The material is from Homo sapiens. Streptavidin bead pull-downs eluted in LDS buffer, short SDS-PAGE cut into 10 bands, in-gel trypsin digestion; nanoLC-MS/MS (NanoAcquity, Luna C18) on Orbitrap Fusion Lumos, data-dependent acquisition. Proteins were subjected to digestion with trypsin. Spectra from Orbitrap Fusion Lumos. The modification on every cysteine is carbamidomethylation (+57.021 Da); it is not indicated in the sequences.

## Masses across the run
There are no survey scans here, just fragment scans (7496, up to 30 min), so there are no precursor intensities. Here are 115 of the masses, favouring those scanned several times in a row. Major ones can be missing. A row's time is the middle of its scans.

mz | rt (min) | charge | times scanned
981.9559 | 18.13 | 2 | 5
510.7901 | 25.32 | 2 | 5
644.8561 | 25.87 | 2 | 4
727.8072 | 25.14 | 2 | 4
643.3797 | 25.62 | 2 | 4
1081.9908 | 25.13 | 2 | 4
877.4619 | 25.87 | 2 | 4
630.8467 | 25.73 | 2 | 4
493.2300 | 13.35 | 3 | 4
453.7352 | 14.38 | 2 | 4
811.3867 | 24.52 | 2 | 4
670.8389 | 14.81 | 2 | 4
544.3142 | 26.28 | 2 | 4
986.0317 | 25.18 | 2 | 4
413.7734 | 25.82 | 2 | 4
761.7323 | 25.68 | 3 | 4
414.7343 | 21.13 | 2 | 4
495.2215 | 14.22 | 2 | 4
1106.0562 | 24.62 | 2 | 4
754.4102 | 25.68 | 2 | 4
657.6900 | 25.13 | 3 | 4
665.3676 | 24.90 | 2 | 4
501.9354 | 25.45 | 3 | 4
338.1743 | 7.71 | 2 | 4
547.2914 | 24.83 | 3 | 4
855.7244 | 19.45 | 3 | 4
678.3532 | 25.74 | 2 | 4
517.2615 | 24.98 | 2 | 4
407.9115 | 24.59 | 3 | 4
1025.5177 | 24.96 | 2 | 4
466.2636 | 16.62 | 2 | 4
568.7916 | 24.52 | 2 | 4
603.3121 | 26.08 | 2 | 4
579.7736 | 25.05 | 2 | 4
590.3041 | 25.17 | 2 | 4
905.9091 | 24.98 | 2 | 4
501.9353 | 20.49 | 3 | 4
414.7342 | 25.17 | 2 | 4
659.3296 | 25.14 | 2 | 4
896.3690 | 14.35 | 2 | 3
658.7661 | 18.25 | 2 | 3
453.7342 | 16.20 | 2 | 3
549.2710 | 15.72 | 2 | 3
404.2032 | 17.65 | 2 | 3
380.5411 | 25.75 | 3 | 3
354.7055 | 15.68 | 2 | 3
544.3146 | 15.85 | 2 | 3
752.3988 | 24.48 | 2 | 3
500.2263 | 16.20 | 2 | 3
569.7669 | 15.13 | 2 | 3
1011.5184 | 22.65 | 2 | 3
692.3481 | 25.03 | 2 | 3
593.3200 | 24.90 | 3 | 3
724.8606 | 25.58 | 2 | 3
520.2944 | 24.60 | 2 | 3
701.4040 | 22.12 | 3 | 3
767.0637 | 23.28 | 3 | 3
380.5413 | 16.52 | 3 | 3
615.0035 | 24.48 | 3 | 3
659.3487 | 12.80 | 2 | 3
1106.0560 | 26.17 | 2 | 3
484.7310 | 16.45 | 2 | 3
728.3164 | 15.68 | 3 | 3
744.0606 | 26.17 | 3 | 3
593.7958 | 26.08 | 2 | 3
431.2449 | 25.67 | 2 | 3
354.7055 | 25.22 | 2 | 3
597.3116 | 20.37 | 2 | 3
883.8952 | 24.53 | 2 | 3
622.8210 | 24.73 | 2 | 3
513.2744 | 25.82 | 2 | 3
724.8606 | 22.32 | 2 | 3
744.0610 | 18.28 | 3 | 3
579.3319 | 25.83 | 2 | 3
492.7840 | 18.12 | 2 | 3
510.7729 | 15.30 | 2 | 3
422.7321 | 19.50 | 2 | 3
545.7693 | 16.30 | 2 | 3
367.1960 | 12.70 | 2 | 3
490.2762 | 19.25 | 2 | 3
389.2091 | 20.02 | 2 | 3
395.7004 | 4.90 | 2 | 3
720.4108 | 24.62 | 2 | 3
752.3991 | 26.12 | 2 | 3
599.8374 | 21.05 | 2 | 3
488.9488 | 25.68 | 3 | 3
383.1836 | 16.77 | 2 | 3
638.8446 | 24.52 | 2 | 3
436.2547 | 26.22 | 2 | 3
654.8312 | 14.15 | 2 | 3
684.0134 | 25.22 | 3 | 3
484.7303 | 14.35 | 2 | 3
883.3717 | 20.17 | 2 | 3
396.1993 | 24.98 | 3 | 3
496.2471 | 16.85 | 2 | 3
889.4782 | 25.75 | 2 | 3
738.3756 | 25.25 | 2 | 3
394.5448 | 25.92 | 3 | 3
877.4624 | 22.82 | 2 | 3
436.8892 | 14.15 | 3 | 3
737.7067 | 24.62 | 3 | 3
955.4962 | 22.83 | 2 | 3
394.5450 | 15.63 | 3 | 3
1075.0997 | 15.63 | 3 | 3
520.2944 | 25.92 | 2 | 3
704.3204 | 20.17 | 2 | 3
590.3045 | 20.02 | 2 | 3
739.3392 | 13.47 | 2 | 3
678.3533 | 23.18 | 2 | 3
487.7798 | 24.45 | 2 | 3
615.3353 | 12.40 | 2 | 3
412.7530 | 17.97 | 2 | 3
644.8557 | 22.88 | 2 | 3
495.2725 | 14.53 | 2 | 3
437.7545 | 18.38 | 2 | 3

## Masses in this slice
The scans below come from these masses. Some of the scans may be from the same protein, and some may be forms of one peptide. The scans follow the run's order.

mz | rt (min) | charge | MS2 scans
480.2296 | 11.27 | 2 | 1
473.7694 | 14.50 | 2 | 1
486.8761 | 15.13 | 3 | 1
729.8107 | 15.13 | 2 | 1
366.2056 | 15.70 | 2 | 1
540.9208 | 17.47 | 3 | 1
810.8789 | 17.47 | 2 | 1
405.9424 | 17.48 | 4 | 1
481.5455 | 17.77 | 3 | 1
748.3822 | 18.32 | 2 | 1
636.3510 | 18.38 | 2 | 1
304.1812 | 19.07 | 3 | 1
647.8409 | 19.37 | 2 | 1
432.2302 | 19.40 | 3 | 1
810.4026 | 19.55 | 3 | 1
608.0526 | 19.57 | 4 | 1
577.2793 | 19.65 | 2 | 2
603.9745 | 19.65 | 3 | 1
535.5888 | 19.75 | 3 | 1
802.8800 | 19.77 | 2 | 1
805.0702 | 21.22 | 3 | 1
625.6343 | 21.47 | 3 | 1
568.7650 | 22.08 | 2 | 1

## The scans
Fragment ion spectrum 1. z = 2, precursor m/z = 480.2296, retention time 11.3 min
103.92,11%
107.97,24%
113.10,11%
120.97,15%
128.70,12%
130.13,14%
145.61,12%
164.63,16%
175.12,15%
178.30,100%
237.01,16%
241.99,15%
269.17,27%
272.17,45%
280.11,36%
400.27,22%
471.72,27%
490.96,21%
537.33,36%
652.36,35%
Call: CFDHKPR 99%
Protein: Zinc finger CCCH domain-containing protein 7A (ZC3H7A, Q8IWR0)
Interpreted peaks:
y1: 175.12
y2: 272.17
y3: 400.27
y4: 537.33
y4++: 269.17
y5: 652.36
a2: 280.11
precursor-NH3++: 471.72

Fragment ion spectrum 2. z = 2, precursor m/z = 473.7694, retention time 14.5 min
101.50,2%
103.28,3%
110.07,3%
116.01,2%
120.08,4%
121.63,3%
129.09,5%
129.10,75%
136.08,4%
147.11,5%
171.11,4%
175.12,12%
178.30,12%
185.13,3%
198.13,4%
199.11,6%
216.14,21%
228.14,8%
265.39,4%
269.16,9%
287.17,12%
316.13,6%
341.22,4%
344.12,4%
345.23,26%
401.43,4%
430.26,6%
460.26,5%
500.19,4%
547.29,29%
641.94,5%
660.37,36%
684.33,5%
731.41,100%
Call: SKALSDLGR 99%
Protein: Zinc finger CCCH domain-containing protein 7A (ZC3H7A, Q8IWR0)
Interpreted peaks:
y1: 175.12
y3: 345.23
y4: 460.26
y5: 547.29
y6: 660.37
y7: 731.41
y8++: 430.26
b2: 216.14
b3: 287.17
b2-H2O: 198.13
b2-NH3: 199.11
b3-H2O: 269.16
int(LG): 171.11

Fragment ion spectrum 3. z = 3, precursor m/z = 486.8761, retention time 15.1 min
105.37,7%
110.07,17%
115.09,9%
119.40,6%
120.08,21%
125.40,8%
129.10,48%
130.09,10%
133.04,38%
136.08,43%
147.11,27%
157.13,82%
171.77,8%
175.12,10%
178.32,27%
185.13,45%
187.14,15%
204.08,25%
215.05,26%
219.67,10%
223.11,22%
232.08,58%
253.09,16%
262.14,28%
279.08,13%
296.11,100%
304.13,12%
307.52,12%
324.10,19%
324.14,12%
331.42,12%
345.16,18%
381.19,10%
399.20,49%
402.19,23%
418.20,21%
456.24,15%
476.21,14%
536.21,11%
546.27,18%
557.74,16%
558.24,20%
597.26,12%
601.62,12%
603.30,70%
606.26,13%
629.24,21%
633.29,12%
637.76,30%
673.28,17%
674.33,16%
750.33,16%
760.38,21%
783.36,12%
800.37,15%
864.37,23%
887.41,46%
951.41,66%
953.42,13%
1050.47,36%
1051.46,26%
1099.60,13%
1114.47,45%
Call: IACYSNM(ox)GFHDK 99%
Protein: Zinc finger CCCH domain-containing protein 7A (ZC3H7A, Q8IWR0)
Interpreted peaks:
y1: 147.11
y2: 262.14
y3: 399.20
y4: 546.27
y5: 603.30
y6: 750.33
y7: 864.37
y8: 951.41
y8++: 476.21
y9: 1114.47
y9++: 557.74
y10++: 637.76
b2: 185.13
b3: 345.16
y1-H2O: 129.10
y1-NH3: 130.09
y3-H2O: 381.19
y7-CH4SO: 800.37
y8-CH4SO: 887.41
y9-CH4SO: 1050.47
y10-NH3++: 629.24
a2: 157.13
int(AC-CO): 204.08
int(AC): 232.08
int(HD): 253.09
int(CY-CO): 296.11
int(CY): 324.10
immonium H: 110.07
immonium F: 120.08
immonium C(cam): 133.04
immonium Y: 136.08
y9++ iso1: 558.24

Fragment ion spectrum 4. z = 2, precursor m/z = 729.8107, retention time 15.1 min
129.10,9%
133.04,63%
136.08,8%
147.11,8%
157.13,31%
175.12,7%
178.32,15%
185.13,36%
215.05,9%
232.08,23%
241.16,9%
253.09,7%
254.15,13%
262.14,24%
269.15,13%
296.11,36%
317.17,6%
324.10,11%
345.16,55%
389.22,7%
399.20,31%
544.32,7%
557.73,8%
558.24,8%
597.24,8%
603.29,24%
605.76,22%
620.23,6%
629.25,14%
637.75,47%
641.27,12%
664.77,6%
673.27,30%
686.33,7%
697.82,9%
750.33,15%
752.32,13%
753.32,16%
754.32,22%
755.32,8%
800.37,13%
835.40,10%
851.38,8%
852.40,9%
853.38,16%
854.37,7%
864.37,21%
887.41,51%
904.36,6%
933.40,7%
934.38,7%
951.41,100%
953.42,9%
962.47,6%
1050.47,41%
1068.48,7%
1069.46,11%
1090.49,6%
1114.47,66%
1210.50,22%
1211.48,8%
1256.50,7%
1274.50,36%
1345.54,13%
The same neutral mass as scan 3, in a different charge state and at about the same time. The peaks in common include scan 3's y3, y5, y6, y7, y8, y9, y9++ and y10++.
Call: IACYSNM(ox)GFHDK 99%
Protein: Zinc finger CCCH domain-containing protein 7A (ZC3H7A, Q8IWR0)
Interpreted peaks:
y1: 147.11
y2: 262.14
y3: 399.20
y5: 603.29
y6: 750.33
y7: 864.37
y8: 951.41
y9: 1114.47
y9++: 557.73
y10: 1274.50
y10++: 637.75
y11: 1345.54
y11++: 673.27
b2: 185.13
b3: 345.16
y1-H2O: 129.10
y6-CH4SO: 686.33
y7-CH4SO: 800.37
y8-CH4SO: 887.41
y8-H2O: 933.40
y8-NH3: 934.38
y9-CH4SO: 1050.47
y10-CH4SO: 1210.50
y10-H2O: 1256.50
y10-CH4SO++: 605.76
y10-NH3++: 629.25
y11-CH4SO++: 641.27
a2: 157.13
a3: 317.17
precursor-CH4SO++: 697.82
int(AC): 232.08
int(HD): 253.09
int(CY-CO): 296.11
int(CY): 324.10
immonium C(cam): 133.04
immonium Y: 136.08
y9++ iso1: 558.24

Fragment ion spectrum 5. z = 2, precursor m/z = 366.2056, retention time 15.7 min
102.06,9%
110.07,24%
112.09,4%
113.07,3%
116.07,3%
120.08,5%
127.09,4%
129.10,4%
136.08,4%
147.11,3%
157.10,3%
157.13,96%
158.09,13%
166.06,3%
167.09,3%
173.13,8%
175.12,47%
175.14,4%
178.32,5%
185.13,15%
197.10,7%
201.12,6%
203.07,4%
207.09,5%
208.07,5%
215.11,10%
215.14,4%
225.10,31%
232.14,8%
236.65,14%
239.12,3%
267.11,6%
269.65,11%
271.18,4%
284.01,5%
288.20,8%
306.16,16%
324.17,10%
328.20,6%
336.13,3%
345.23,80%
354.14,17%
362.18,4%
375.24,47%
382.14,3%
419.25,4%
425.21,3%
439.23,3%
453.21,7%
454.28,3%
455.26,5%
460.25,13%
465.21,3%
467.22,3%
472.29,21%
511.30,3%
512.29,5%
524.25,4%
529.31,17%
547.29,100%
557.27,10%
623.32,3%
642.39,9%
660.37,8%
Relative to scan 2, the neutral mass is about 215.13 Da lighter. Recurring here: that scan's y1, y3, y4, y5 and y6.
Call: ALSDLGR 99%
Protein: Zinc finger CCCH domain-containing protein 7A (ZC3H7A, Q8IWR0)
Interpreted peaks:
y1: 175.12
y2: 232.14
y3: 345.23
y4: 460.25
y5: 547.29
y6: 660.37
b2: 185.13
y1-NH3: 158.09
y2-NH3: 215.11
y3-NH3: 328.20
a2: 157.13
int(LS-CO): 173.13
int(LS): 201.12
int(SD): 203.07
immonium R-NH3: 112.09
Probable second peptide in the scan: VSHELGPSLR, charge 3, m/z 365.54; its peaks: y2 288.20, b3 324.17, y3 375.24, b4 453.21, y4 472.29, y5 529.31, b6 623.32

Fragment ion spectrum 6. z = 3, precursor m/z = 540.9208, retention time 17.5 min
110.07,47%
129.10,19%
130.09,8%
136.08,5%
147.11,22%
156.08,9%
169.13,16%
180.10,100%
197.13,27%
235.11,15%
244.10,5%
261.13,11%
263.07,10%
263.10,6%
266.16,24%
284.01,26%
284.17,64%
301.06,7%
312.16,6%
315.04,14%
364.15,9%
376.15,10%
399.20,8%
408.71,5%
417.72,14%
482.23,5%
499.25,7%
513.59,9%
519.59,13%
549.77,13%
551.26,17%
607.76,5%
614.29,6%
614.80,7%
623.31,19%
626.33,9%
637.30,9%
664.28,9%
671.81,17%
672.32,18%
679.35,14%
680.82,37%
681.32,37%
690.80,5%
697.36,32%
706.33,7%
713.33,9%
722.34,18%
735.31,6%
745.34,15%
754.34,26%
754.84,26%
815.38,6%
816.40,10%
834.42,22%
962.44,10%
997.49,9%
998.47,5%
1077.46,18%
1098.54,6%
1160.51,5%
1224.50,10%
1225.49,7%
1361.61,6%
Call: LM(ox)DFTYHANIDHK 99%
Protein: Zinc finger CCCH domain-containing protein 7A (ZC3H7A, Q8IWR0)
Interpreted peaks:
y1: 147.11
y2: 284.17
y3: 399.20
y5: 626.33
y6: 697.36
y7: 834.42
y7++: 417.72
y8: 997.49
y8++: 499.25
y9: 1098.54
y9++: 549.77
y10++: 623.31
y11++: 680.82
y12++: 754.34
b2: 261.13
b3: 376.15
y1-H2O: 129.10
y1-NH3: 130.09
y2-H2O: 266.16
y6-H2O: 679.35
y7-H2O++: 408.71
y10-H2O++: 614.29
y10-NH3++: 614.80
y11-H2O++: 671.81
y12-CH4SO++: 722.34
y12-H2O++: 745.34
b2-CH4SO: 197.13
b3-CH4SO: 312.16
precursor-CH4SO+++: 519.59
int(DF-CO): 235.11
int(M(ox)D): 263.07
int(DF): 263.10
int(DFT): 364.15
immonium H: 110.07
immonium Y: 136.08
y11-H2O++ iso1: 672.32
y11++ iso1: 681.32
y12++ iso1: 754.84

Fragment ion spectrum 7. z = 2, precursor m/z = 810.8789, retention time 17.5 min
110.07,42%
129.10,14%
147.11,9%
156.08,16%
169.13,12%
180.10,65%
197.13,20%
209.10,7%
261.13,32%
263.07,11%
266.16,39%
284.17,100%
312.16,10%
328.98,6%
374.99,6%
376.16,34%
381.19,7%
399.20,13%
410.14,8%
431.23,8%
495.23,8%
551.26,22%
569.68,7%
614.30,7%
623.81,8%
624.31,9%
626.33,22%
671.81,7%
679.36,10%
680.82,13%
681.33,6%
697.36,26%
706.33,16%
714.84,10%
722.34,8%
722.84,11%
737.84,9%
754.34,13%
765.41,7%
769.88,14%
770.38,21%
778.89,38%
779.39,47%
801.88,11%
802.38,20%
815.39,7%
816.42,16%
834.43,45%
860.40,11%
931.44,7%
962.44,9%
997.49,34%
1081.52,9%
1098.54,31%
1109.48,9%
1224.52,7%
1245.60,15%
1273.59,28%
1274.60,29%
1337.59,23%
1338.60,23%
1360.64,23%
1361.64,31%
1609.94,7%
The same neutral mass as scan 6, at another charge and at about the same time. Shared peaks include scan 6's y3, y5, y6, y7, y8, y9, y11++ and y12++.
Call: LM(ox)DFTYHANIDHK 99%
Protein: Zinc finger CCCH domain-containing protein 7A (ZC3H7A, Q8IWR0)
Interpreted peaks:
y1: 147.11
y2: 284.17
y3: 399.20
y5: 626.33
y6: 697.36
y7: 834.43
y8: 997.49
y9: 1098.54
y10: 1245.60
y11: 1360.64
y11++: 680.82
y12++: 754.34
b2: 261.13
b3: 376.16
b9: 1109.48
b11: 1337.59
y1-H2O: 129.10
y2-H2O: 266.16
y3-H2O: 381.19
y6-H2O: 679.36
y7-H2O: 816.42
y9-NH3: 1081.52
y10-H2O++: 614.30
y11-H2O++: 671.81
y12-CH4SO++: 722.34
b2-CH4SO: 197.13
b3-CH4SO: 312.16
b7-CH4SO: 860.40
b8-CH4SO: 931.44
b11-CH4SO: 1273.59
precursor-CH4SO++: 778.89
precursor-H2O++: 801.88
precursor-NH3++: 802.38
int(HA): 209.10
int(M(ox)D): 263.07
int(M(ox)DF): 410.14
immonium H: 110.07
y12-CH4SO++ iso1: 722.84
precursor-CH4SO++ iso1: 779.39
b11 iso1: 1338.60
y11 iso1: 1361.64

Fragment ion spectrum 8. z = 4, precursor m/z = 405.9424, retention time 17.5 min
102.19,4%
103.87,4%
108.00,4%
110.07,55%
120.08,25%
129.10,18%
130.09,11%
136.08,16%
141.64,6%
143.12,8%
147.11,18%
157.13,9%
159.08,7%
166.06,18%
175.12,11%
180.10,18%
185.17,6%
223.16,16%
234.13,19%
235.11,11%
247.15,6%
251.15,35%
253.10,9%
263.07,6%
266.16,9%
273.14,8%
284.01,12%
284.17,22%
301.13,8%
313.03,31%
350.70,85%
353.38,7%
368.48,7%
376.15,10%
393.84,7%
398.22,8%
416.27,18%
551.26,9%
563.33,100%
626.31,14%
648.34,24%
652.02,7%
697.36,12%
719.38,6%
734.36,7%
The same neutral mass as scan 6, in a different charge state and at about the same time. Shared peaks include that scan's b3, y1, y2 and y6.
Call: LM(ox)DFTYHANIDHK 90%
Protein: Zinc finger CCCH domain-containing protein 7A (ZC3H7A, Q8IWR0)
Interpreted peaks:
y1: 147.11
y2: 284.17
y6: 697.36
b3: 376.15
y1-H2O: 129.10
y1-NH3: 130.09
y2-H2O: 266.16
immonium H: 110.07
immonium F: 120.08
immonium Y: 136.08

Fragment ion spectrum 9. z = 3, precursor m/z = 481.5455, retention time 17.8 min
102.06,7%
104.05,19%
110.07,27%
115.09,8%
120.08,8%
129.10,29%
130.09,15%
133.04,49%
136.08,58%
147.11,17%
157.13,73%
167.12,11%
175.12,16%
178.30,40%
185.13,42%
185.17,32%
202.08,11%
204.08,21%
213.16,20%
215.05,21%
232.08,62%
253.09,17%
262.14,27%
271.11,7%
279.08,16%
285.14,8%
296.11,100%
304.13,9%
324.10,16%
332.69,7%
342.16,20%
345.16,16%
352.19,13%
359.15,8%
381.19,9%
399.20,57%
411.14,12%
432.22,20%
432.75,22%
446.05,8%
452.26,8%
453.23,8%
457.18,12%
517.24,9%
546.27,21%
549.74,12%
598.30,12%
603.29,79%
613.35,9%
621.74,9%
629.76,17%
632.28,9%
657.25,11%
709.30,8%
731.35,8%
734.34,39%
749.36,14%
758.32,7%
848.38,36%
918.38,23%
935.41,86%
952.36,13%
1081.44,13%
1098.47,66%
Compared with scan 3, the neutral mass is about 15.99 Da lighter. The peaks in common include that scan's b2, b3, y1, y2, y3, y4 and y5. Moved by the same mass, divided by the ion's charge: that scan's y6 to 734.34, y7 to 848.38, y8 to 935.41, y9 to 1098.47, y9++ to 549.74.
Call: IACYSNMGFHDK 99%
Protein: Zinc finger CCCH domain-containing protein 7A (ZC3H7A, Q8IWR0)
Interpreted peaks:
y1: 147.11
y2: 262.14
y3: 399.20
y4: 546.27
y5: 603.29
y6: 734.34
y7: 848.38
y8: 935.41
y9: 1098.47
y9++: 549.74
y10++: 629.76
b2: 185.13
b3: 345.16
b6: 709.30
y1-H2O: 129.10
y1-NH3: 130.09
y3-H2O: 381.19
y6-NH3++: 359.15
y8-NH3: 918.38
y9-NH3: 1081.44
b2-H2O: 167.12
a2: 157.13
int(SN): 202.08
int(AC-CO): 204.08
int(AC): 232.08
int(HD): 253.09
int(FH): 285.14
int(CY-CO): 296.11
int(CY): 324.10
int(GFH): 342.16
int(CYS): 411.14
int(GFHD): 457.18
immonium M: 104.05
immonium H: 110.07
immonium F: 120.08
immonium C(cam): 133.04
immonium Y: 136.08

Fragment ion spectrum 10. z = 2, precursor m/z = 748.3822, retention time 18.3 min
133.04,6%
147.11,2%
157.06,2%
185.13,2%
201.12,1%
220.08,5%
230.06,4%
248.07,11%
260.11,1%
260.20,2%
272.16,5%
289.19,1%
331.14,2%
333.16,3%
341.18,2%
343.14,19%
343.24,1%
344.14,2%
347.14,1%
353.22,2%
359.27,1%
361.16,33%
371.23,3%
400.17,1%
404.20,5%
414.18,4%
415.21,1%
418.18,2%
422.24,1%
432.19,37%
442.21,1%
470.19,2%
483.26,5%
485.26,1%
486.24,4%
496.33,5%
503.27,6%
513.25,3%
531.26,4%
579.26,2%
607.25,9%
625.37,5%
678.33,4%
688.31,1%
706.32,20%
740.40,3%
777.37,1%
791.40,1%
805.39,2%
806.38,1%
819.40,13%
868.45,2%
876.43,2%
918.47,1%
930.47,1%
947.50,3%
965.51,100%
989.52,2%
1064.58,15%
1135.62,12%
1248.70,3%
Call: CSLAVPQDEHVIK 99%
Protein: Zinc finger CCCH domain-containing protein 7A (ZC3H7A, Q8IWR0)
Interpreted peaks:
y1: 147.11
y2: 260.20
y3: 359.27
y4: 496.33
y5: 625.37
y6: 740.40
y7: 868.45
y8: 965.51
y8++: 483.26
y9: 1064.58
y10: 1135.62
y11: 1248.70
b2: 248.07
b3: 361.16
b4: 432.19
b5: 531.26
y8-H2O: 947.50
b2-H2O: 230.06
b3-H2O: 343.14
b4-H2O: 414.18
b5-H2O: 513.25
a1: 133.04
a2: 220.08
a3: 333.16
a4: 404.20
a5: 503.27
int(LA): 185.13
int(SL): 201.12
int(SLA): 272.16
int(SLAV): 371.23
int(PQDEH): 607.25
int(PQDEHV): 706.32

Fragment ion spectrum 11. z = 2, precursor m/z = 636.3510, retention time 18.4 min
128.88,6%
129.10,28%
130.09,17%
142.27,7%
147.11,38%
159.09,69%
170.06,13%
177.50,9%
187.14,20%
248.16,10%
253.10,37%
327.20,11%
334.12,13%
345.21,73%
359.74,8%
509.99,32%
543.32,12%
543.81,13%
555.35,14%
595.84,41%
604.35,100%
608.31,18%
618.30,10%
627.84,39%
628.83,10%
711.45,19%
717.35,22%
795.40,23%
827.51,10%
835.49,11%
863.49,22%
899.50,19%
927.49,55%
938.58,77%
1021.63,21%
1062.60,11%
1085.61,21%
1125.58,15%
Call: WM(ox)NIRPLPTK 99%
Protein: Zinc finger CCCH domain-containing protein 7A (ZC3H7A, Q8IWR0)
Interpreted peaks:
y1: 147.11
y2: 248.16
y3: 345.21
y5: 555.35
y6: 711.45
y8: 938.58
y9: 1085.61
y9++: 543.32
b2: 334.12
b5: 717.35
b7: 927.49
b9: 1125.58
y1-H2O: 129.10
y1-NH3: 130.09
y3-H2O: 327.20
b7-CH4SO: 863.49
a7: 899.50
precursor-CH4SO++: 604.35
precursor-NH3++: 627.84
immonium W: 159.09
y9++ iso1: 543.81

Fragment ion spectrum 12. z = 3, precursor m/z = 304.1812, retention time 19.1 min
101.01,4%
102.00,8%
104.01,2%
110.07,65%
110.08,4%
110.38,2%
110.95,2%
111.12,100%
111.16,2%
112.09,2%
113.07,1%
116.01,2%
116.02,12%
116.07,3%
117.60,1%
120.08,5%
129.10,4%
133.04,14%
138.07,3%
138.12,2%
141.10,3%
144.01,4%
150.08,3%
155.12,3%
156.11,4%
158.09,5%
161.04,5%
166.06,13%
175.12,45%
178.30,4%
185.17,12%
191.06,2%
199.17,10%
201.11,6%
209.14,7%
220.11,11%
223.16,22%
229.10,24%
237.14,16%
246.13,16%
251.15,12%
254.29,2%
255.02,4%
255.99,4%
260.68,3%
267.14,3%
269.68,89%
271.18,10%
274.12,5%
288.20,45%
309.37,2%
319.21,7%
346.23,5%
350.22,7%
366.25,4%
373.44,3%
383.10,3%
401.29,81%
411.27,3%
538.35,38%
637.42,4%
Call: CLVHILR 99%
Protein: Zinc finger CCCH domain-containing protein 7A (ZC3H7A, Q8IWR0)
Interpreted peaks:
y1: 175.12
y2: 288.20
y3: 401.29
y4: 538.35
y4++: 269.68
y5: 637.42
y5++: 319.21
b2: 274.12
y1-NH3: 158.09
y2-NH3: 271.18
a1: 133.04
a2: 246.13
int(VH-CO): 209.14
int(HI-CO): 223.16
int(VH): 237.14
int(HI): 251.15
int(LVH): 350.22
immonium H: 110.07
immonium R-NH3: 112.09

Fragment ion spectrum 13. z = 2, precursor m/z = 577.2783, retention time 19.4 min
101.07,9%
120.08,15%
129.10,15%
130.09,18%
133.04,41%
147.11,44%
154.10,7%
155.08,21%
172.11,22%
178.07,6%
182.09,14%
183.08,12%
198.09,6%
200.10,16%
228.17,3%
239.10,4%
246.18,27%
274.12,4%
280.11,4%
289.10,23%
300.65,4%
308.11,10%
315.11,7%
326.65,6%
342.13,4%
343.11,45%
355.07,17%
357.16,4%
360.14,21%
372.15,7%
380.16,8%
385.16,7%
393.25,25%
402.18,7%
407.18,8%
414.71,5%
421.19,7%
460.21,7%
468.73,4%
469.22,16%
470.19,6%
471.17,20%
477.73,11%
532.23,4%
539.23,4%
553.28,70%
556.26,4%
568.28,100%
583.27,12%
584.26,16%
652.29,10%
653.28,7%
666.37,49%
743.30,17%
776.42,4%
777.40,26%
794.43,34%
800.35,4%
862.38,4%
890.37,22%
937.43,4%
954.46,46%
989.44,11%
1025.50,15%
Call: QACQICFVK 99%
Protein: Zinc finger CCCH domain-containing protein 7A (ZC3H7A, Q8IWR0)
Interpreted peaks:
y1: 147.11
y2: 246.18
y3: 393.25
y4: 553.28
y5: 666.37
y6: 794.43
y7: 954.46
y7++: 477.73
y8: 1025.50
b2: 200.10
b3: 360.14
y1-H2O: 129.10
y1-NH3: 130.09
y2-H2O: 228.17
y6-NH3: 777.40
y7-NH3: 937.43
y7-NH3++: 469.22
b2-H2O: 182.09
b2-NH3: 183.08
b3-H2O: 342.13
b3-NH3: 343.11
b4-H2O: 470.19
b4-NH3: 471.17
b5-H2O: 583.27
b5-NH3: 584.26
b6-H2O: 743.30
b7-H2O: 890.37
b8-H2O: 989.44
a1: 101.07
a2: 172.11
precursor-H2O++: 568.28
int(IC): 274.12
int(CF-CO): 280.11
int(CQ): 289.10
int(CF): 308.11
int(CQI): 402.18
int(CFV): 407.18
int(ICF): 421.19
immonium F: 120.08
immonium C(cam): 133.04

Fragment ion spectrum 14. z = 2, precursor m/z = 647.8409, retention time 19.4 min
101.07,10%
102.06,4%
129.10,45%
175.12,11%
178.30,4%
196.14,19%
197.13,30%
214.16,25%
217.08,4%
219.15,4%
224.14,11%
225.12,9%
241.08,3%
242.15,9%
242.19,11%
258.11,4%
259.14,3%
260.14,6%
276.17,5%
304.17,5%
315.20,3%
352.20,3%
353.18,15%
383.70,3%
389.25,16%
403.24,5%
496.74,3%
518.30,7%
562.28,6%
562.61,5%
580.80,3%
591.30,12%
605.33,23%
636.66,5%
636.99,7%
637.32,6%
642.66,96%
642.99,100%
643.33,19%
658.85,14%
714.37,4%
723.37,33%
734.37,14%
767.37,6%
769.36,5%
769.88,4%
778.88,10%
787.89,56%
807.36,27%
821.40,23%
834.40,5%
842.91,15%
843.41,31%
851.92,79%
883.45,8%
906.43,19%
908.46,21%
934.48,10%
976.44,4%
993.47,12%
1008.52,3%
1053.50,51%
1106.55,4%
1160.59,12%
Call: IKFVCAQCLR 90%
Protein: Zinc finger CCCH domain-containing protein 7A (ZC3H7A, Q8IWR0)
Interpreted peaks:
y1: 175.12
y6: 807.36
y7: 906.43
y8: 1053.50
y9++: 591.30
b2: 242.19
b3: 389.25
immonium Q: 101.07
Probable second peptide in the scan: QLQEERPELSESELTR, charge 3, m/z 648.66; its peaks: b2 242.15, y2 276.17, y4 518.30, y5 605.33, y6 734.37, y7 821.40, y10 1160.59

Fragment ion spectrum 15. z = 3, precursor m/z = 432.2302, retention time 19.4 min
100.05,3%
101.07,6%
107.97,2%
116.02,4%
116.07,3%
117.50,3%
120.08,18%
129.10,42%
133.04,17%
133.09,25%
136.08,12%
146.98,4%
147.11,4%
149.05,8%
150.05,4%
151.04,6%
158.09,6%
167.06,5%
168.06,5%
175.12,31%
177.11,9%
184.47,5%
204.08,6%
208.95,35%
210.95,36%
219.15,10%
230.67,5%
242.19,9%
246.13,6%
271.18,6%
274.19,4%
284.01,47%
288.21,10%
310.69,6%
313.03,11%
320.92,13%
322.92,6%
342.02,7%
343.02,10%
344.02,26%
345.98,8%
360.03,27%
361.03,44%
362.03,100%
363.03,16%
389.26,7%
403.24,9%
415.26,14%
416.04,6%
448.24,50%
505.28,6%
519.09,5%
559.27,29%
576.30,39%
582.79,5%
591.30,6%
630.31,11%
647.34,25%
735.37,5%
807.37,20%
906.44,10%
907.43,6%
Same neutral mass as scan 14, at another charge and at about the same time. Recurring here: that scan's b2, b3, y1, y6, y7 and y9++.
Call: IKFVCAQCLR 99%
Protein: Zinc finger CCCH domain-containing protein 7A (ZC3H7A, Q8IWR0)
Interpreted peaks:
y1: 175.12
y2: 288.21
y3: 448.24
y4: 576.30
y5: 647.34
y6: 807.37
y7: 906.44
y9++: 591.30
b2: 242.19
b3: 389.26
y1-NH3: 158.09
y2-NH3: 271.18
y4-NH3: 559.27
y5-NH3: 630.31
y9-NH3++: 582.79
immonium Q: 101.07
immonium F: 120.08
immonium C(cam): 133.04

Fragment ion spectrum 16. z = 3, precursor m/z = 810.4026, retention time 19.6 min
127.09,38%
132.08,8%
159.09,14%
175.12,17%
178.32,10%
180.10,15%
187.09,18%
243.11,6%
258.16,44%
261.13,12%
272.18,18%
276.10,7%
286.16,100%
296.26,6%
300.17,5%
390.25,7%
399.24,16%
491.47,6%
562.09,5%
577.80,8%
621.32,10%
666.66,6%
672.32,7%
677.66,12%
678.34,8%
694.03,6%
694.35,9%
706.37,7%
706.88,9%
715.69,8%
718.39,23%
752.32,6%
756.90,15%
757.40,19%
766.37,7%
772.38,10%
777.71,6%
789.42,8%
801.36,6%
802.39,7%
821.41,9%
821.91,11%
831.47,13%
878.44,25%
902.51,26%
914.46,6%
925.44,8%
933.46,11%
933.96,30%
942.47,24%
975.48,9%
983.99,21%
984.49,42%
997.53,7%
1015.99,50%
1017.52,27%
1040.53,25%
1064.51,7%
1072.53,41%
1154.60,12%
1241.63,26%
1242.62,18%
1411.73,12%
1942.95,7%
Call: VWIM(ox)QNETGISHDAIAQESKR 99%
Protein: Zinc finger CCCH domain-containing protein 7A (ZC3H7A, Q8IWR0)
Interpreted peaks:
y1: 175.12
y3: 390.25
y6: 718.39
y7: 831.47
y8: 902.51
y9: 1017.52
y10: 1154.60
y10++: 577.80
y11: 1241.63
y11++: 621.32
y13: 1411.73
y13++: 706.37
y14++: 756.90
y15++: 821.41
y16++: 878.44
y17++: 942.47
y18++: 1015.99
y18+++: 677.66
y19++: 1072.53
b2: 286.16
b3: 399.24
y17-H2O++: 933.46
y17-NH3++: 933.96
y18-CH4SO++: 983.99
y19-CH4SO++: 1040.53
a2: 258.16
int(QN): 243.11
int(IM(ox)): 261.13
int(WI-CO): 272.18
int(M(ox)Q): 276.10
int(WI): 300.17
immonium W: 159.09
y14++ iso1: 757.40
y15++ iso1: 821.91

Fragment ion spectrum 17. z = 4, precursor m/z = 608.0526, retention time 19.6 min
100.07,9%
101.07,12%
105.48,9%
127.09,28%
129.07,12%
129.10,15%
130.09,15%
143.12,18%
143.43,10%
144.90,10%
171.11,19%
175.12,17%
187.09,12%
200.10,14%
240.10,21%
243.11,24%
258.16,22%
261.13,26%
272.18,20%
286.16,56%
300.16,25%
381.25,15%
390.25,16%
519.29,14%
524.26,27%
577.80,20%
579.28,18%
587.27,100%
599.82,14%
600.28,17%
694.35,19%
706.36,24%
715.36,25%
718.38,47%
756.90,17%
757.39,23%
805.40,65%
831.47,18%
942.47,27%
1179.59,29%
The same neutral mass as scan 16, in a different charge state and at about the same time. Recurring here: that scan's y1, y3, y6, y7, y10++, y13++, y14++ and y17++.
Call: VWIM(ox)QNETGISHDAIAQESKR 99%
Protein: Zinc finger CCCH domain-containing protein 7A (ZC3H7A, Q8IWR0)
Interpreted peaks:
y1: 175.12
y3: 390.25
y4: 519.29
y6: 718.38
y7: 831.47
y10++: 577.80
y13++: 706.36
y14++: 756.90
y17++: 942.47
y19+++: 715.36
b2: 286.16
a2: 258.16
int(DAI): 300.16
immonium Q: 101.07
y14++ iso1: 757.39

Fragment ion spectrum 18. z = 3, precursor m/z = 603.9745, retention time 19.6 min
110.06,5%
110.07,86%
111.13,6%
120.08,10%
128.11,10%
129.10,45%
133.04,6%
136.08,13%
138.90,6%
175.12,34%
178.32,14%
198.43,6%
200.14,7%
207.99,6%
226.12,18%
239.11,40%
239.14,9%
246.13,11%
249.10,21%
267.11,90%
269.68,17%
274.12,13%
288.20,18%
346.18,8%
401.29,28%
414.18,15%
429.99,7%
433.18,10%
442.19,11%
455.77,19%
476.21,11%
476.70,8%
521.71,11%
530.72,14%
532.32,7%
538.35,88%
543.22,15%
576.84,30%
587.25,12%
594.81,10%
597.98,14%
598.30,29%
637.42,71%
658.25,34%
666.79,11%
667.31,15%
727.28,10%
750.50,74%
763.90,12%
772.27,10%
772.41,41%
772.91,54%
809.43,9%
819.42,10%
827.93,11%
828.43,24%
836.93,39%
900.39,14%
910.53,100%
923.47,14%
Against scan 12, this peptide measures about 899.38 Da heavier. The peaks in common include that scan's y1, y2, y3, y4, y4++ and y5.
Call: HEFEDNKCLVHILR 99%
Protein: Zinc finger CCCH domain-containing protein 7A (ZC3H7A, Q8IWR0)
Interpreted peaks:
y1: 175.12
y2: 288.20
y3: 401.29
y4: 538.35
y4++: 269.68
y5: 637.42
y6: 750.50
y7: 910.53
y7++: 455.77
y9++: 576.84
y12++: 772.41
y13++: 836.93
b2: 267.11
b3: 414.18
b4: 543.22
b5: 658.25
b7: 900.39
b8++: 530.72
b9++: 587.25
y12-NH3++: 763.90
y13-H2O++: 827.93
b2-H2O: 249.10
b7-NH3++: 442.19
b8-H2O++: 521.71
a2: 239.11
precursor-H2O+++: 597.98
precursor-NH3+++: 598.30
int(CL-CO): 246.13
int(CL): 274.12
immonium H: 110.07
immonium F: 120.08
immonium C(cam): 133.04
y12++ iso1: 772.91

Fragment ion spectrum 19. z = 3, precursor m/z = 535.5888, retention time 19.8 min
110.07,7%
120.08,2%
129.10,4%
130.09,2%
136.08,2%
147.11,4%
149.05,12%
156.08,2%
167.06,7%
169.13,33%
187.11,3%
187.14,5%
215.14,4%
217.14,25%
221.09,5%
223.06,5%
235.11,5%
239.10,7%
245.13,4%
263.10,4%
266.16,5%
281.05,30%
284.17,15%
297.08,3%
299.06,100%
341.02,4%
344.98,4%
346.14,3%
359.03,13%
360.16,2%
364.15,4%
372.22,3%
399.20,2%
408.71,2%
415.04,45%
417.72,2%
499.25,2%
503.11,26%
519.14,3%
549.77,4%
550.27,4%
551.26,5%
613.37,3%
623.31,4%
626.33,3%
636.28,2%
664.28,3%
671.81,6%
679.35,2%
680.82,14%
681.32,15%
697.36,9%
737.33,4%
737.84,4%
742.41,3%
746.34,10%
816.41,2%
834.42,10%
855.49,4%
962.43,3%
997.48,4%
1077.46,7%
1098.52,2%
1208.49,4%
Relative to scan 8, this peptide measures about 16.00 Da lighter. Recurring here: scan 8's y1, y2 and y6. Moved by the same mass: scan 8's b3 to 360.16.
Call: LMDFTYHANIDHK 99%
Protein: Zinc finger CCCH domain-containing protein 7A (ZC3H7A, Q8IWR0)
Interpreted peaks:
y1: 147.11
y2: 284.17
y3: 399.20
y5: 626.33
y6: 697.36
y7: 834.42
y7++: 417.72
y8: 997.48
y8++: 499.25
y9: 1098.52
y9++: 549.77
y10++: 623.31
y11++: 680.82
y12++: 746.34
b2: 245.13
b3: 360.16
y1-H2O: 129.10
y1-NH3: 130.09
y2-H2O: 266.16
y6-H2O: 679.35
y7-H2O: 816.41
y7-H2O++: 408.71
y11-H2O++: 671.81
y12-H2O++: 737.33
y12-NH3++: 737.84
a2: 217.14
int(DFT-H2O): 346.14
int(DFT): 364.15
immonium H: 110.07
immonium F: 120.08
immonium Y: 136.08
y9++ iso1: 550.27
y11++ iso1: 681.32

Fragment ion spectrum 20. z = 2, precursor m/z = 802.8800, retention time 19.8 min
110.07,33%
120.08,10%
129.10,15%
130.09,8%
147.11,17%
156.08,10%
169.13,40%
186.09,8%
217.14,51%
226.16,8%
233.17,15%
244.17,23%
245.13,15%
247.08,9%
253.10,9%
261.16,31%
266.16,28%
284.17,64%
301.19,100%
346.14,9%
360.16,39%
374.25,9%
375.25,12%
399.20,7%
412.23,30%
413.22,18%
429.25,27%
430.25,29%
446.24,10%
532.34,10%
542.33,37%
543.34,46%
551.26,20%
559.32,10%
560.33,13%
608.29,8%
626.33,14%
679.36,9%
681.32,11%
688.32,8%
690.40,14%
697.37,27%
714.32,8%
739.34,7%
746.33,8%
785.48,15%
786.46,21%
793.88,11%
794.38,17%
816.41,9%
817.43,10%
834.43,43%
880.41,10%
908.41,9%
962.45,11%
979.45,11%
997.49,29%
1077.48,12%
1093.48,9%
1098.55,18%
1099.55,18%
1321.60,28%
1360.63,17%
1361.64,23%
Same neutral mass as scan 19, at another charge and at about the same time. The peaks in common include that scan's y1, y2, y3, y5, y6, y7, y8 and y12++.
Call: LMDFTYHANIDHK 99%
Protein: Zinc finger CCCH domain-containing protein 7A (ZC3H7A, Q8IWR0)
Interpreted peaks:
y1: 147.11
y2: 284.17
y3: 399.20
y5: 626.33
y6: 697.37
y7: 834.43
y8: 997.49
y9: 1098.55
y11: 1360.63
y12++: 746.33
b2: 245.13
b3: 360.16
b5: 608.29
b7: 908.41
b8: 979.45
b9: 1093.48
b11: 1321.60
y1-H2O: 129.10
y1-NH3: 130.09
y2-H2O: 266.16
y6-H2O: 679.36
y7-H2O: 816.41
a2: 217.14
a7: 880.41
precursor-H2O++: 793.88
precursor-NH3++: 794.38
int(AN): 186.09
int(MD): 247.08
int(DH): 253.10
immonium H: 110.07
immonium F: 120.08
y9 iso1: 1099.55
y11 iso1: 1361.64

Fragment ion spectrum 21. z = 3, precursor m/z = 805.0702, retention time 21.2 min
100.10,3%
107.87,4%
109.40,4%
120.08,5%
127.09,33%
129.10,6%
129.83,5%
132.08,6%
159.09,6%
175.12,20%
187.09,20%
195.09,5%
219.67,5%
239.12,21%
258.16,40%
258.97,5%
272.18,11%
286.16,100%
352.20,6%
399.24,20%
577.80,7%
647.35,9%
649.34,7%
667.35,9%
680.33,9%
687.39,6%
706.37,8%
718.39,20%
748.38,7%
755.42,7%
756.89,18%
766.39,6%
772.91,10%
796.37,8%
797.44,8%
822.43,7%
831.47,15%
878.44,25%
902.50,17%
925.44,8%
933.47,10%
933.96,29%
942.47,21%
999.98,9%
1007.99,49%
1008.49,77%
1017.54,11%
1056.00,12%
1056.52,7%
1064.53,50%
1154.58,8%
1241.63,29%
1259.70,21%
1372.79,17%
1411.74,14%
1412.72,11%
Relative to scan 17, the neutral mass is about 15.99 Da lighter. The peaks in common include scan 17's b2, y1, y6, y7, y10++, y13++, y14++ and y17++.
Call: VWIMQNETGISHDAIAQESKR 99%
Protein: Zinc finger CCCH domain-containing protein 7A (ZC3H7A, Q8IWR0)
Interpreted peaks:
y1: 175.12
y5: 647.35
y6: 718.39
y7: 831.47
y8: 902.50
y9: 1017.54
y10: 1154.58
y10++: 577.80
y11: 1241.63
y13: 1411.74
y13++: 706.37
y14++: 756.89
y16++: 878.44
y17++: 942.47
y18++: 1007.99
y19++: 1064.53
b2: 286.16
b3: 399.24
b19++: 1056.00
y14-NH3++: 748.38
y17-H2O++: 933.47
y17-NH3++: 933.96
a2: 258.16
immonium W: 159.09
y18++ iso1: 1008.49

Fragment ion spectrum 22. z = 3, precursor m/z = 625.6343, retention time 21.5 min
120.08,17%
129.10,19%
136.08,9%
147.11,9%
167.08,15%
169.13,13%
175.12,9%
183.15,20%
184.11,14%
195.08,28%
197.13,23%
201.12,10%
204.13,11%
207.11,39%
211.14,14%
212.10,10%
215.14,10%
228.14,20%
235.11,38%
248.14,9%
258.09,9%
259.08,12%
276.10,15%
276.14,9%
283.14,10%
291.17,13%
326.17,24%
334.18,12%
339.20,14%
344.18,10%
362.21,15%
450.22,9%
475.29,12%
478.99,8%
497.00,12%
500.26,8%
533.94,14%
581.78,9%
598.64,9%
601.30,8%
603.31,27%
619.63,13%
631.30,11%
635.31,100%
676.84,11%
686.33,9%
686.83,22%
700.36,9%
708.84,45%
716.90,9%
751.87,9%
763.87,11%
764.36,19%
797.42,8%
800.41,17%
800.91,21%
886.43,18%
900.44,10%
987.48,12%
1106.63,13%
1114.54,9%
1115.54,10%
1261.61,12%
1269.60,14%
Call: QM(ox)PLQFDLCNHIASGK 99%
Protein: Zinc finger CCCH domain-containing protein 7A (ZC3H7A, Q8IWR0)
Interpreted peaks:
y1: 147.11
y2: 204.13
y3: 291.17
y4: 362.21
y5: 475.29
y8: 886.43
y9++: 500.26
y10: 1114.54
y11: 1261.61
y11++: 631.30
y13++: 751.87
y14++: 800.41
y14+++: 533.94
b2: 276.10
y1-H2O: 129.10
y12-H2O++: 686.33
y12-NH3++: 686.83
b2-CH4SO: 212.10
b2-H2O: 258.09
b2-NH3: 259.08
precursor-H2O+++: 619.63
int(PLQ): 339.20
int(PLQFD): 601.30
immonium F: 120.08
y14++ iso1: 800.91
y10 iso1: 1115.54

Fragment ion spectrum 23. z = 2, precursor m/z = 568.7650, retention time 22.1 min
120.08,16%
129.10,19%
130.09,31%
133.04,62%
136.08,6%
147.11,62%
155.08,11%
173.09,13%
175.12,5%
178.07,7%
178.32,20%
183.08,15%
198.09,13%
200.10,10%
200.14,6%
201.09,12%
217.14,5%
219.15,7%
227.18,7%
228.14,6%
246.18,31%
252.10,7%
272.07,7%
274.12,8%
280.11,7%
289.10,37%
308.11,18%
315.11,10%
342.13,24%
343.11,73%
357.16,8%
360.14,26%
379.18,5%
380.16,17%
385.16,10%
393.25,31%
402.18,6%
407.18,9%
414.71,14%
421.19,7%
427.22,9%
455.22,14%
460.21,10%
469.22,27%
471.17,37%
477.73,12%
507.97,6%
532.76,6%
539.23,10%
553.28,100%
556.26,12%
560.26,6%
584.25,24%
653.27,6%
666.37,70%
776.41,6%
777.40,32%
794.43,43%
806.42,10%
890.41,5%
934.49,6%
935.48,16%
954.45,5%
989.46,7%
Against scan 13, this peptide measures about 17.03 Da lighter. The peaks in common include that scan's y1, y2, y3, y4, y5, y6, y7 and y7++. Moved by the same mass: scan 13's b2 to 183.08, b3 to 343.11.
Call: (pyro)-QACQICFVK 99%
Protein: Zinc finger CCCH domain-containing protein 7A (ZC3H7A, Q8IWR0)
Interpreted peaks:
y1: 147.11
y2: 246.18
y3: 393.25
y4: 553.28
y5: 666.37
y6: 794.43
y7: 954.45
y7++: 477.73
b2: 183.08
b3: 343.11
b4: 471.17
b5: 584.25
y1-H2O: 129.10
y1-NH3: 130.09
y6-NH3: 777.40
y7-NH3++: 469.22
a2: 155.08
a3: 315.11
a5: 556.26
precursor-NH3++: 560.26
int(IC): 274.12
int(CF-CO): 280.11
int(CQ): 289.10
int(CF): 308.11
int(ACQ): 360.14
int(CQI): 402.18
int(CFV): 407.18
int(ICF): 421.19
immonium F: 120.08
immonium C(cam): 133.04

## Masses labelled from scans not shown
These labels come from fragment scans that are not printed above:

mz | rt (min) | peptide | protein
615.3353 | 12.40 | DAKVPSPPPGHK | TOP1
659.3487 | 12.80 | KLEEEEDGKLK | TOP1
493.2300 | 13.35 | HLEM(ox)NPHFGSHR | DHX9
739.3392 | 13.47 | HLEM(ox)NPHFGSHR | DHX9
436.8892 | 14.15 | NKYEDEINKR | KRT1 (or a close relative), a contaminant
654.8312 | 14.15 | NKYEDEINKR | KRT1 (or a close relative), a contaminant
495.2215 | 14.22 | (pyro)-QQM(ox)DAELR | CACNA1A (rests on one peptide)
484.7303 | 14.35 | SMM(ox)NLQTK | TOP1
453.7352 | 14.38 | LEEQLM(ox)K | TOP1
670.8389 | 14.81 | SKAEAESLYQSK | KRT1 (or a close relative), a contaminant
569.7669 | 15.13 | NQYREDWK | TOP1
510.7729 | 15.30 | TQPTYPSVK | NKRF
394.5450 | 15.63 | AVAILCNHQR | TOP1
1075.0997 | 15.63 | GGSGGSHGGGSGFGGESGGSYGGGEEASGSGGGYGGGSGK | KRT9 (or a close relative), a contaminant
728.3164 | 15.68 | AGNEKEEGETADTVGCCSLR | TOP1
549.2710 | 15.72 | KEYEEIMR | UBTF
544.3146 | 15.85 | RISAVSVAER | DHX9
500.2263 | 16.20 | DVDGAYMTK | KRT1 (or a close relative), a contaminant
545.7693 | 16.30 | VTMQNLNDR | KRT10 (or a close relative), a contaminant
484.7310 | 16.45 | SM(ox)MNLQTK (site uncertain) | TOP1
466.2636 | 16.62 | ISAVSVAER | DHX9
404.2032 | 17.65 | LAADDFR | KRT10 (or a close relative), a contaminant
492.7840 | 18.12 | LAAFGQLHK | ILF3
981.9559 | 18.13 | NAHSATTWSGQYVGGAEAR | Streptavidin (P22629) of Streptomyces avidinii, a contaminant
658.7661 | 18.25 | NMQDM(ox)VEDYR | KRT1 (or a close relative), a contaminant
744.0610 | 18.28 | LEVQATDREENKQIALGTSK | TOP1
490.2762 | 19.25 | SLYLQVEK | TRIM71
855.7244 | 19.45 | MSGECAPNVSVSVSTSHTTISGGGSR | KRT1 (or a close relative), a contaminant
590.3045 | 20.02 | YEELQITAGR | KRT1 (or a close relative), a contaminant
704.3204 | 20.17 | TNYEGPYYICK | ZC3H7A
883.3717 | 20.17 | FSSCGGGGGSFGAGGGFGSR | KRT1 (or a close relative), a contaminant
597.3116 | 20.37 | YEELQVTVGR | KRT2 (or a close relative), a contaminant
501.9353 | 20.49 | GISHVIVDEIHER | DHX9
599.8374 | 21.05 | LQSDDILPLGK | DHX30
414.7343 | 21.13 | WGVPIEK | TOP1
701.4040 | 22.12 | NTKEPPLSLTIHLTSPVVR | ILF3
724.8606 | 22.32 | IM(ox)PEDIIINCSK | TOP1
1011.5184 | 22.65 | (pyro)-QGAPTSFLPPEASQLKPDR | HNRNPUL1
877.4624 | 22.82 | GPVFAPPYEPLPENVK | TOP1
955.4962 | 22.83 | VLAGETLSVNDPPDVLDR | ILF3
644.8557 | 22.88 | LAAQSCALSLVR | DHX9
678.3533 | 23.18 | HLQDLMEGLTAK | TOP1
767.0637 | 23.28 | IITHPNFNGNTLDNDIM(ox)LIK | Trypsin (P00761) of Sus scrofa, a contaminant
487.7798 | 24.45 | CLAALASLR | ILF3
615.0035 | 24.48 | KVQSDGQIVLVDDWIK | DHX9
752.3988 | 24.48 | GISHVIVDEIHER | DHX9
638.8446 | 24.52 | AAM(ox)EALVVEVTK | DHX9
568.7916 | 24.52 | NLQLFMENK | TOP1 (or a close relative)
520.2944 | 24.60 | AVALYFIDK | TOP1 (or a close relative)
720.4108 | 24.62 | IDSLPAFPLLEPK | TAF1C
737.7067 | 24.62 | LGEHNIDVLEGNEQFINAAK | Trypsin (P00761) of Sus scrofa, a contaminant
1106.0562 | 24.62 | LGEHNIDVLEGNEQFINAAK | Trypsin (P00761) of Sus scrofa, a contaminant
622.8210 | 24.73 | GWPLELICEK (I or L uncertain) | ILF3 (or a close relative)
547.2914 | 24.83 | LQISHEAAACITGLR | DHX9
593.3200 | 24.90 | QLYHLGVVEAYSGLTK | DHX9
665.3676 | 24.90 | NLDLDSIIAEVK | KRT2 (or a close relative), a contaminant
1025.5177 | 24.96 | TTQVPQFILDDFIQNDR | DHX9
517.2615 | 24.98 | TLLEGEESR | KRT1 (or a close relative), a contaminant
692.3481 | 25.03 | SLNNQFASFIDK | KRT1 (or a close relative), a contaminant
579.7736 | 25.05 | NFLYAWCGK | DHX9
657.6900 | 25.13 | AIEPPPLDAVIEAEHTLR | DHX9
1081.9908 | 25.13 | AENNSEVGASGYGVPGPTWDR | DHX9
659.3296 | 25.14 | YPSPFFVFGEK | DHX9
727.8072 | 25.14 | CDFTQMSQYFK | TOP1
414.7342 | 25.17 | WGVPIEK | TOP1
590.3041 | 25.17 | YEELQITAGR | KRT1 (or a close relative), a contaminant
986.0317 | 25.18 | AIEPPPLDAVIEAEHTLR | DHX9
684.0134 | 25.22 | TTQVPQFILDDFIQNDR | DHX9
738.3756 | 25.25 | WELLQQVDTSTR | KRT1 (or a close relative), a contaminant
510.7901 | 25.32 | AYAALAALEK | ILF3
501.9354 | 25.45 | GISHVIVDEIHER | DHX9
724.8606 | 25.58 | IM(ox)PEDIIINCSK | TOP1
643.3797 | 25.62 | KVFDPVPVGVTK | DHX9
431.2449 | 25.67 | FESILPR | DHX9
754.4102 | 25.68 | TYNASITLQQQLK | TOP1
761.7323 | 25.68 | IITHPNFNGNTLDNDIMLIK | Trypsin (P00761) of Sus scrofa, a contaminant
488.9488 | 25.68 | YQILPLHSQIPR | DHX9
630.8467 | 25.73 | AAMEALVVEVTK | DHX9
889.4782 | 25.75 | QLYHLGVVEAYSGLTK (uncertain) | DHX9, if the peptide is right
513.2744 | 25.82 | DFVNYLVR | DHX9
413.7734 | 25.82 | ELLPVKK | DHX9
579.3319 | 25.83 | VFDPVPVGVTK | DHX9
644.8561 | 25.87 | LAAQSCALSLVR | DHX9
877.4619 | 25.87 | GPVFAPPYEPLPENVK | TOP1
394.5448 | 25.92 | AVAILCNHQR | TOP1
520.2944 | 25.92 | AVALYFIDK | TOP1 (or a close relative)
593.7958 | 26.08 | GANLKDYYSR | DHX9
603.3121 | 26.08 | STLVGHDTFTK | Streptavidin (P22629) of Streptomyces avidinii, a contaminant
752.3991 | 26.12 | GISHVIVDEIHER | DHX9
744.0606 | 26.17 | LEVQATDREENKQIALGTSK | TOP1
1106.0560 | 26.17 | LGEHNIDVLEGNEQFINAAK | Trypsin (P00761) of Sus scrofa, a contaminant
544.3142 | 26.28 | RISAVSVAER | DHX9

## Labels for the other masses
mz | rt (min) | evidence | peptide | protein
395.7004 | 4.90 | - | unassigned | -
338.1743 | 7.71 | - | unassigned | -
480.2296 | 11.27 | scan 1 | CFDHKPR | ZC3H7A
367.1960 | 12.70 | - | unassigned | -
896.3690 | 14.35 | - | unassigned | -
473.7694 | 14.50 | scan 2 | SKALSDLGR | ZC3H7A
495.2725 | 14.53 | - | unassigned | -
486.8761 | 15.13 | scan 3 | IACYSNM(ox)GFHDK | ZC3H7A
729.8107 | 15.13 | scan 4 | IACYSNM(ox)GFHDK | ZC3H7A
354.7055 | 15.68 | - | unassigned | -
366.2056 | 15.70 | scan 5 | ALSDLGR | ZC3H7A
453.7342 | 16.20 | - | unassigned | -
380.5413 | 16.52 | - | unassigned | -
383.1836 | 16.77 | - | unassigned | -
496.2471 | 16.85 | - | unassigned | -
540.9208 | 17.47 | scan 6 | LM(ox)DFTYHANIDHK | ZC3H7A
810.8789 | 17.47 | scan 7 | LM(ox)DFTYHANIDHK | ZC3H7A
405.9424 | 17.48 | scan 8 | LM(ox)DFTYHANIDHK | ZC3H7A
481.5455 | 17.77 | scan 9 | IACYSNMGFHDK | ZC3H7A
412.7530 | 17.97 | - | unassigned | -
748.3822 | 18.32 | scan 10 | CSLAVPQDEHVIK | ZC3H7A
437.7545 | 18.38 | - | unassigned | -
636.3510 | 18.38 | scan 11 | WM(ox)NIRPLPTK | ZC3H7A
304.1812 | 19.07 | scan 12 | CLVHILR | ZC3H7A
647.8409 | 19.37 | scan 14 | IKFVCAQCLR | ZC3H7A
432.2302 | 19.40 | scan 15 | IKFVCAQCLR | ZC3H7A
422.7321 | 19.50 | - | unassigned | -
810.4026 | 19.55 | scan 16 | VWIM(ox)QNETGISHDAIAQESKR | ZC3H7A
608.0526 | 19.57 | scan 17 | VWIM(ox)QNETGISHDAIAQESKR | ZC3H7A
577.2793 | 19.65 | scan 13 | QACQICFVK | ZC3H7A
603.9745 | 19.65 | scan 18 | HEFEDNKCLVHILR | ZC3H7A
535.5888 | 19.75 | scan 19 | LMDFTYHANIDHK | ZC3H7A
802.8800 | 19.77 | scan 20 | LMDFTYHANIDHK | ZC3H7A
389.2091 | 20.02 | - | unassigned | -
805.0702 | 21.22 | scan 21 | VWIMQNETGISHDAIAQESKR | ZC3H7A
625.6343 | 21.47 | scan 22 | QM(ox)PLQFDLCNHIASGK | ZC3H7A
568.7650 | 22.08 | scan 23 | (pyro)-QACQICFVK | ZC3H7A
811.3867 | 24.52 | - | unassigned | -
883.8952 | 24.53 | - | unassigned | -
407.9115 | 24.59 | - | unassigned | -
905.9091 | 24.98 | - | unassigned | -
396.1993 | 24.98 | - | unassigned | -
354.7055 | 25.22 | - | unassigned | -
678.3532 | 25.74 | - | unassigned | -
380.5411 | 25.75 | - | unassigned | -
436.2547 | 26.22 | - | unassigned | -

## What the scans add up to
- Scans 1, 2, 3, 4, 5, 6, 7, 8, 9, 10, 11, 12, 13, 14, 15, 16, 17, 18, 19, 20, 21, 22 and 23: 13 peptides of Zinc finger CCCH domain-containing protein 7A (ZC3H7A, Q8IWR0). These scans cover residues 96-107, 130-138, 149-161, 444-452, 457-469, 575-581, 601-614, 660-680, 708-717, 756-765 and 767-782 of its 971 residues.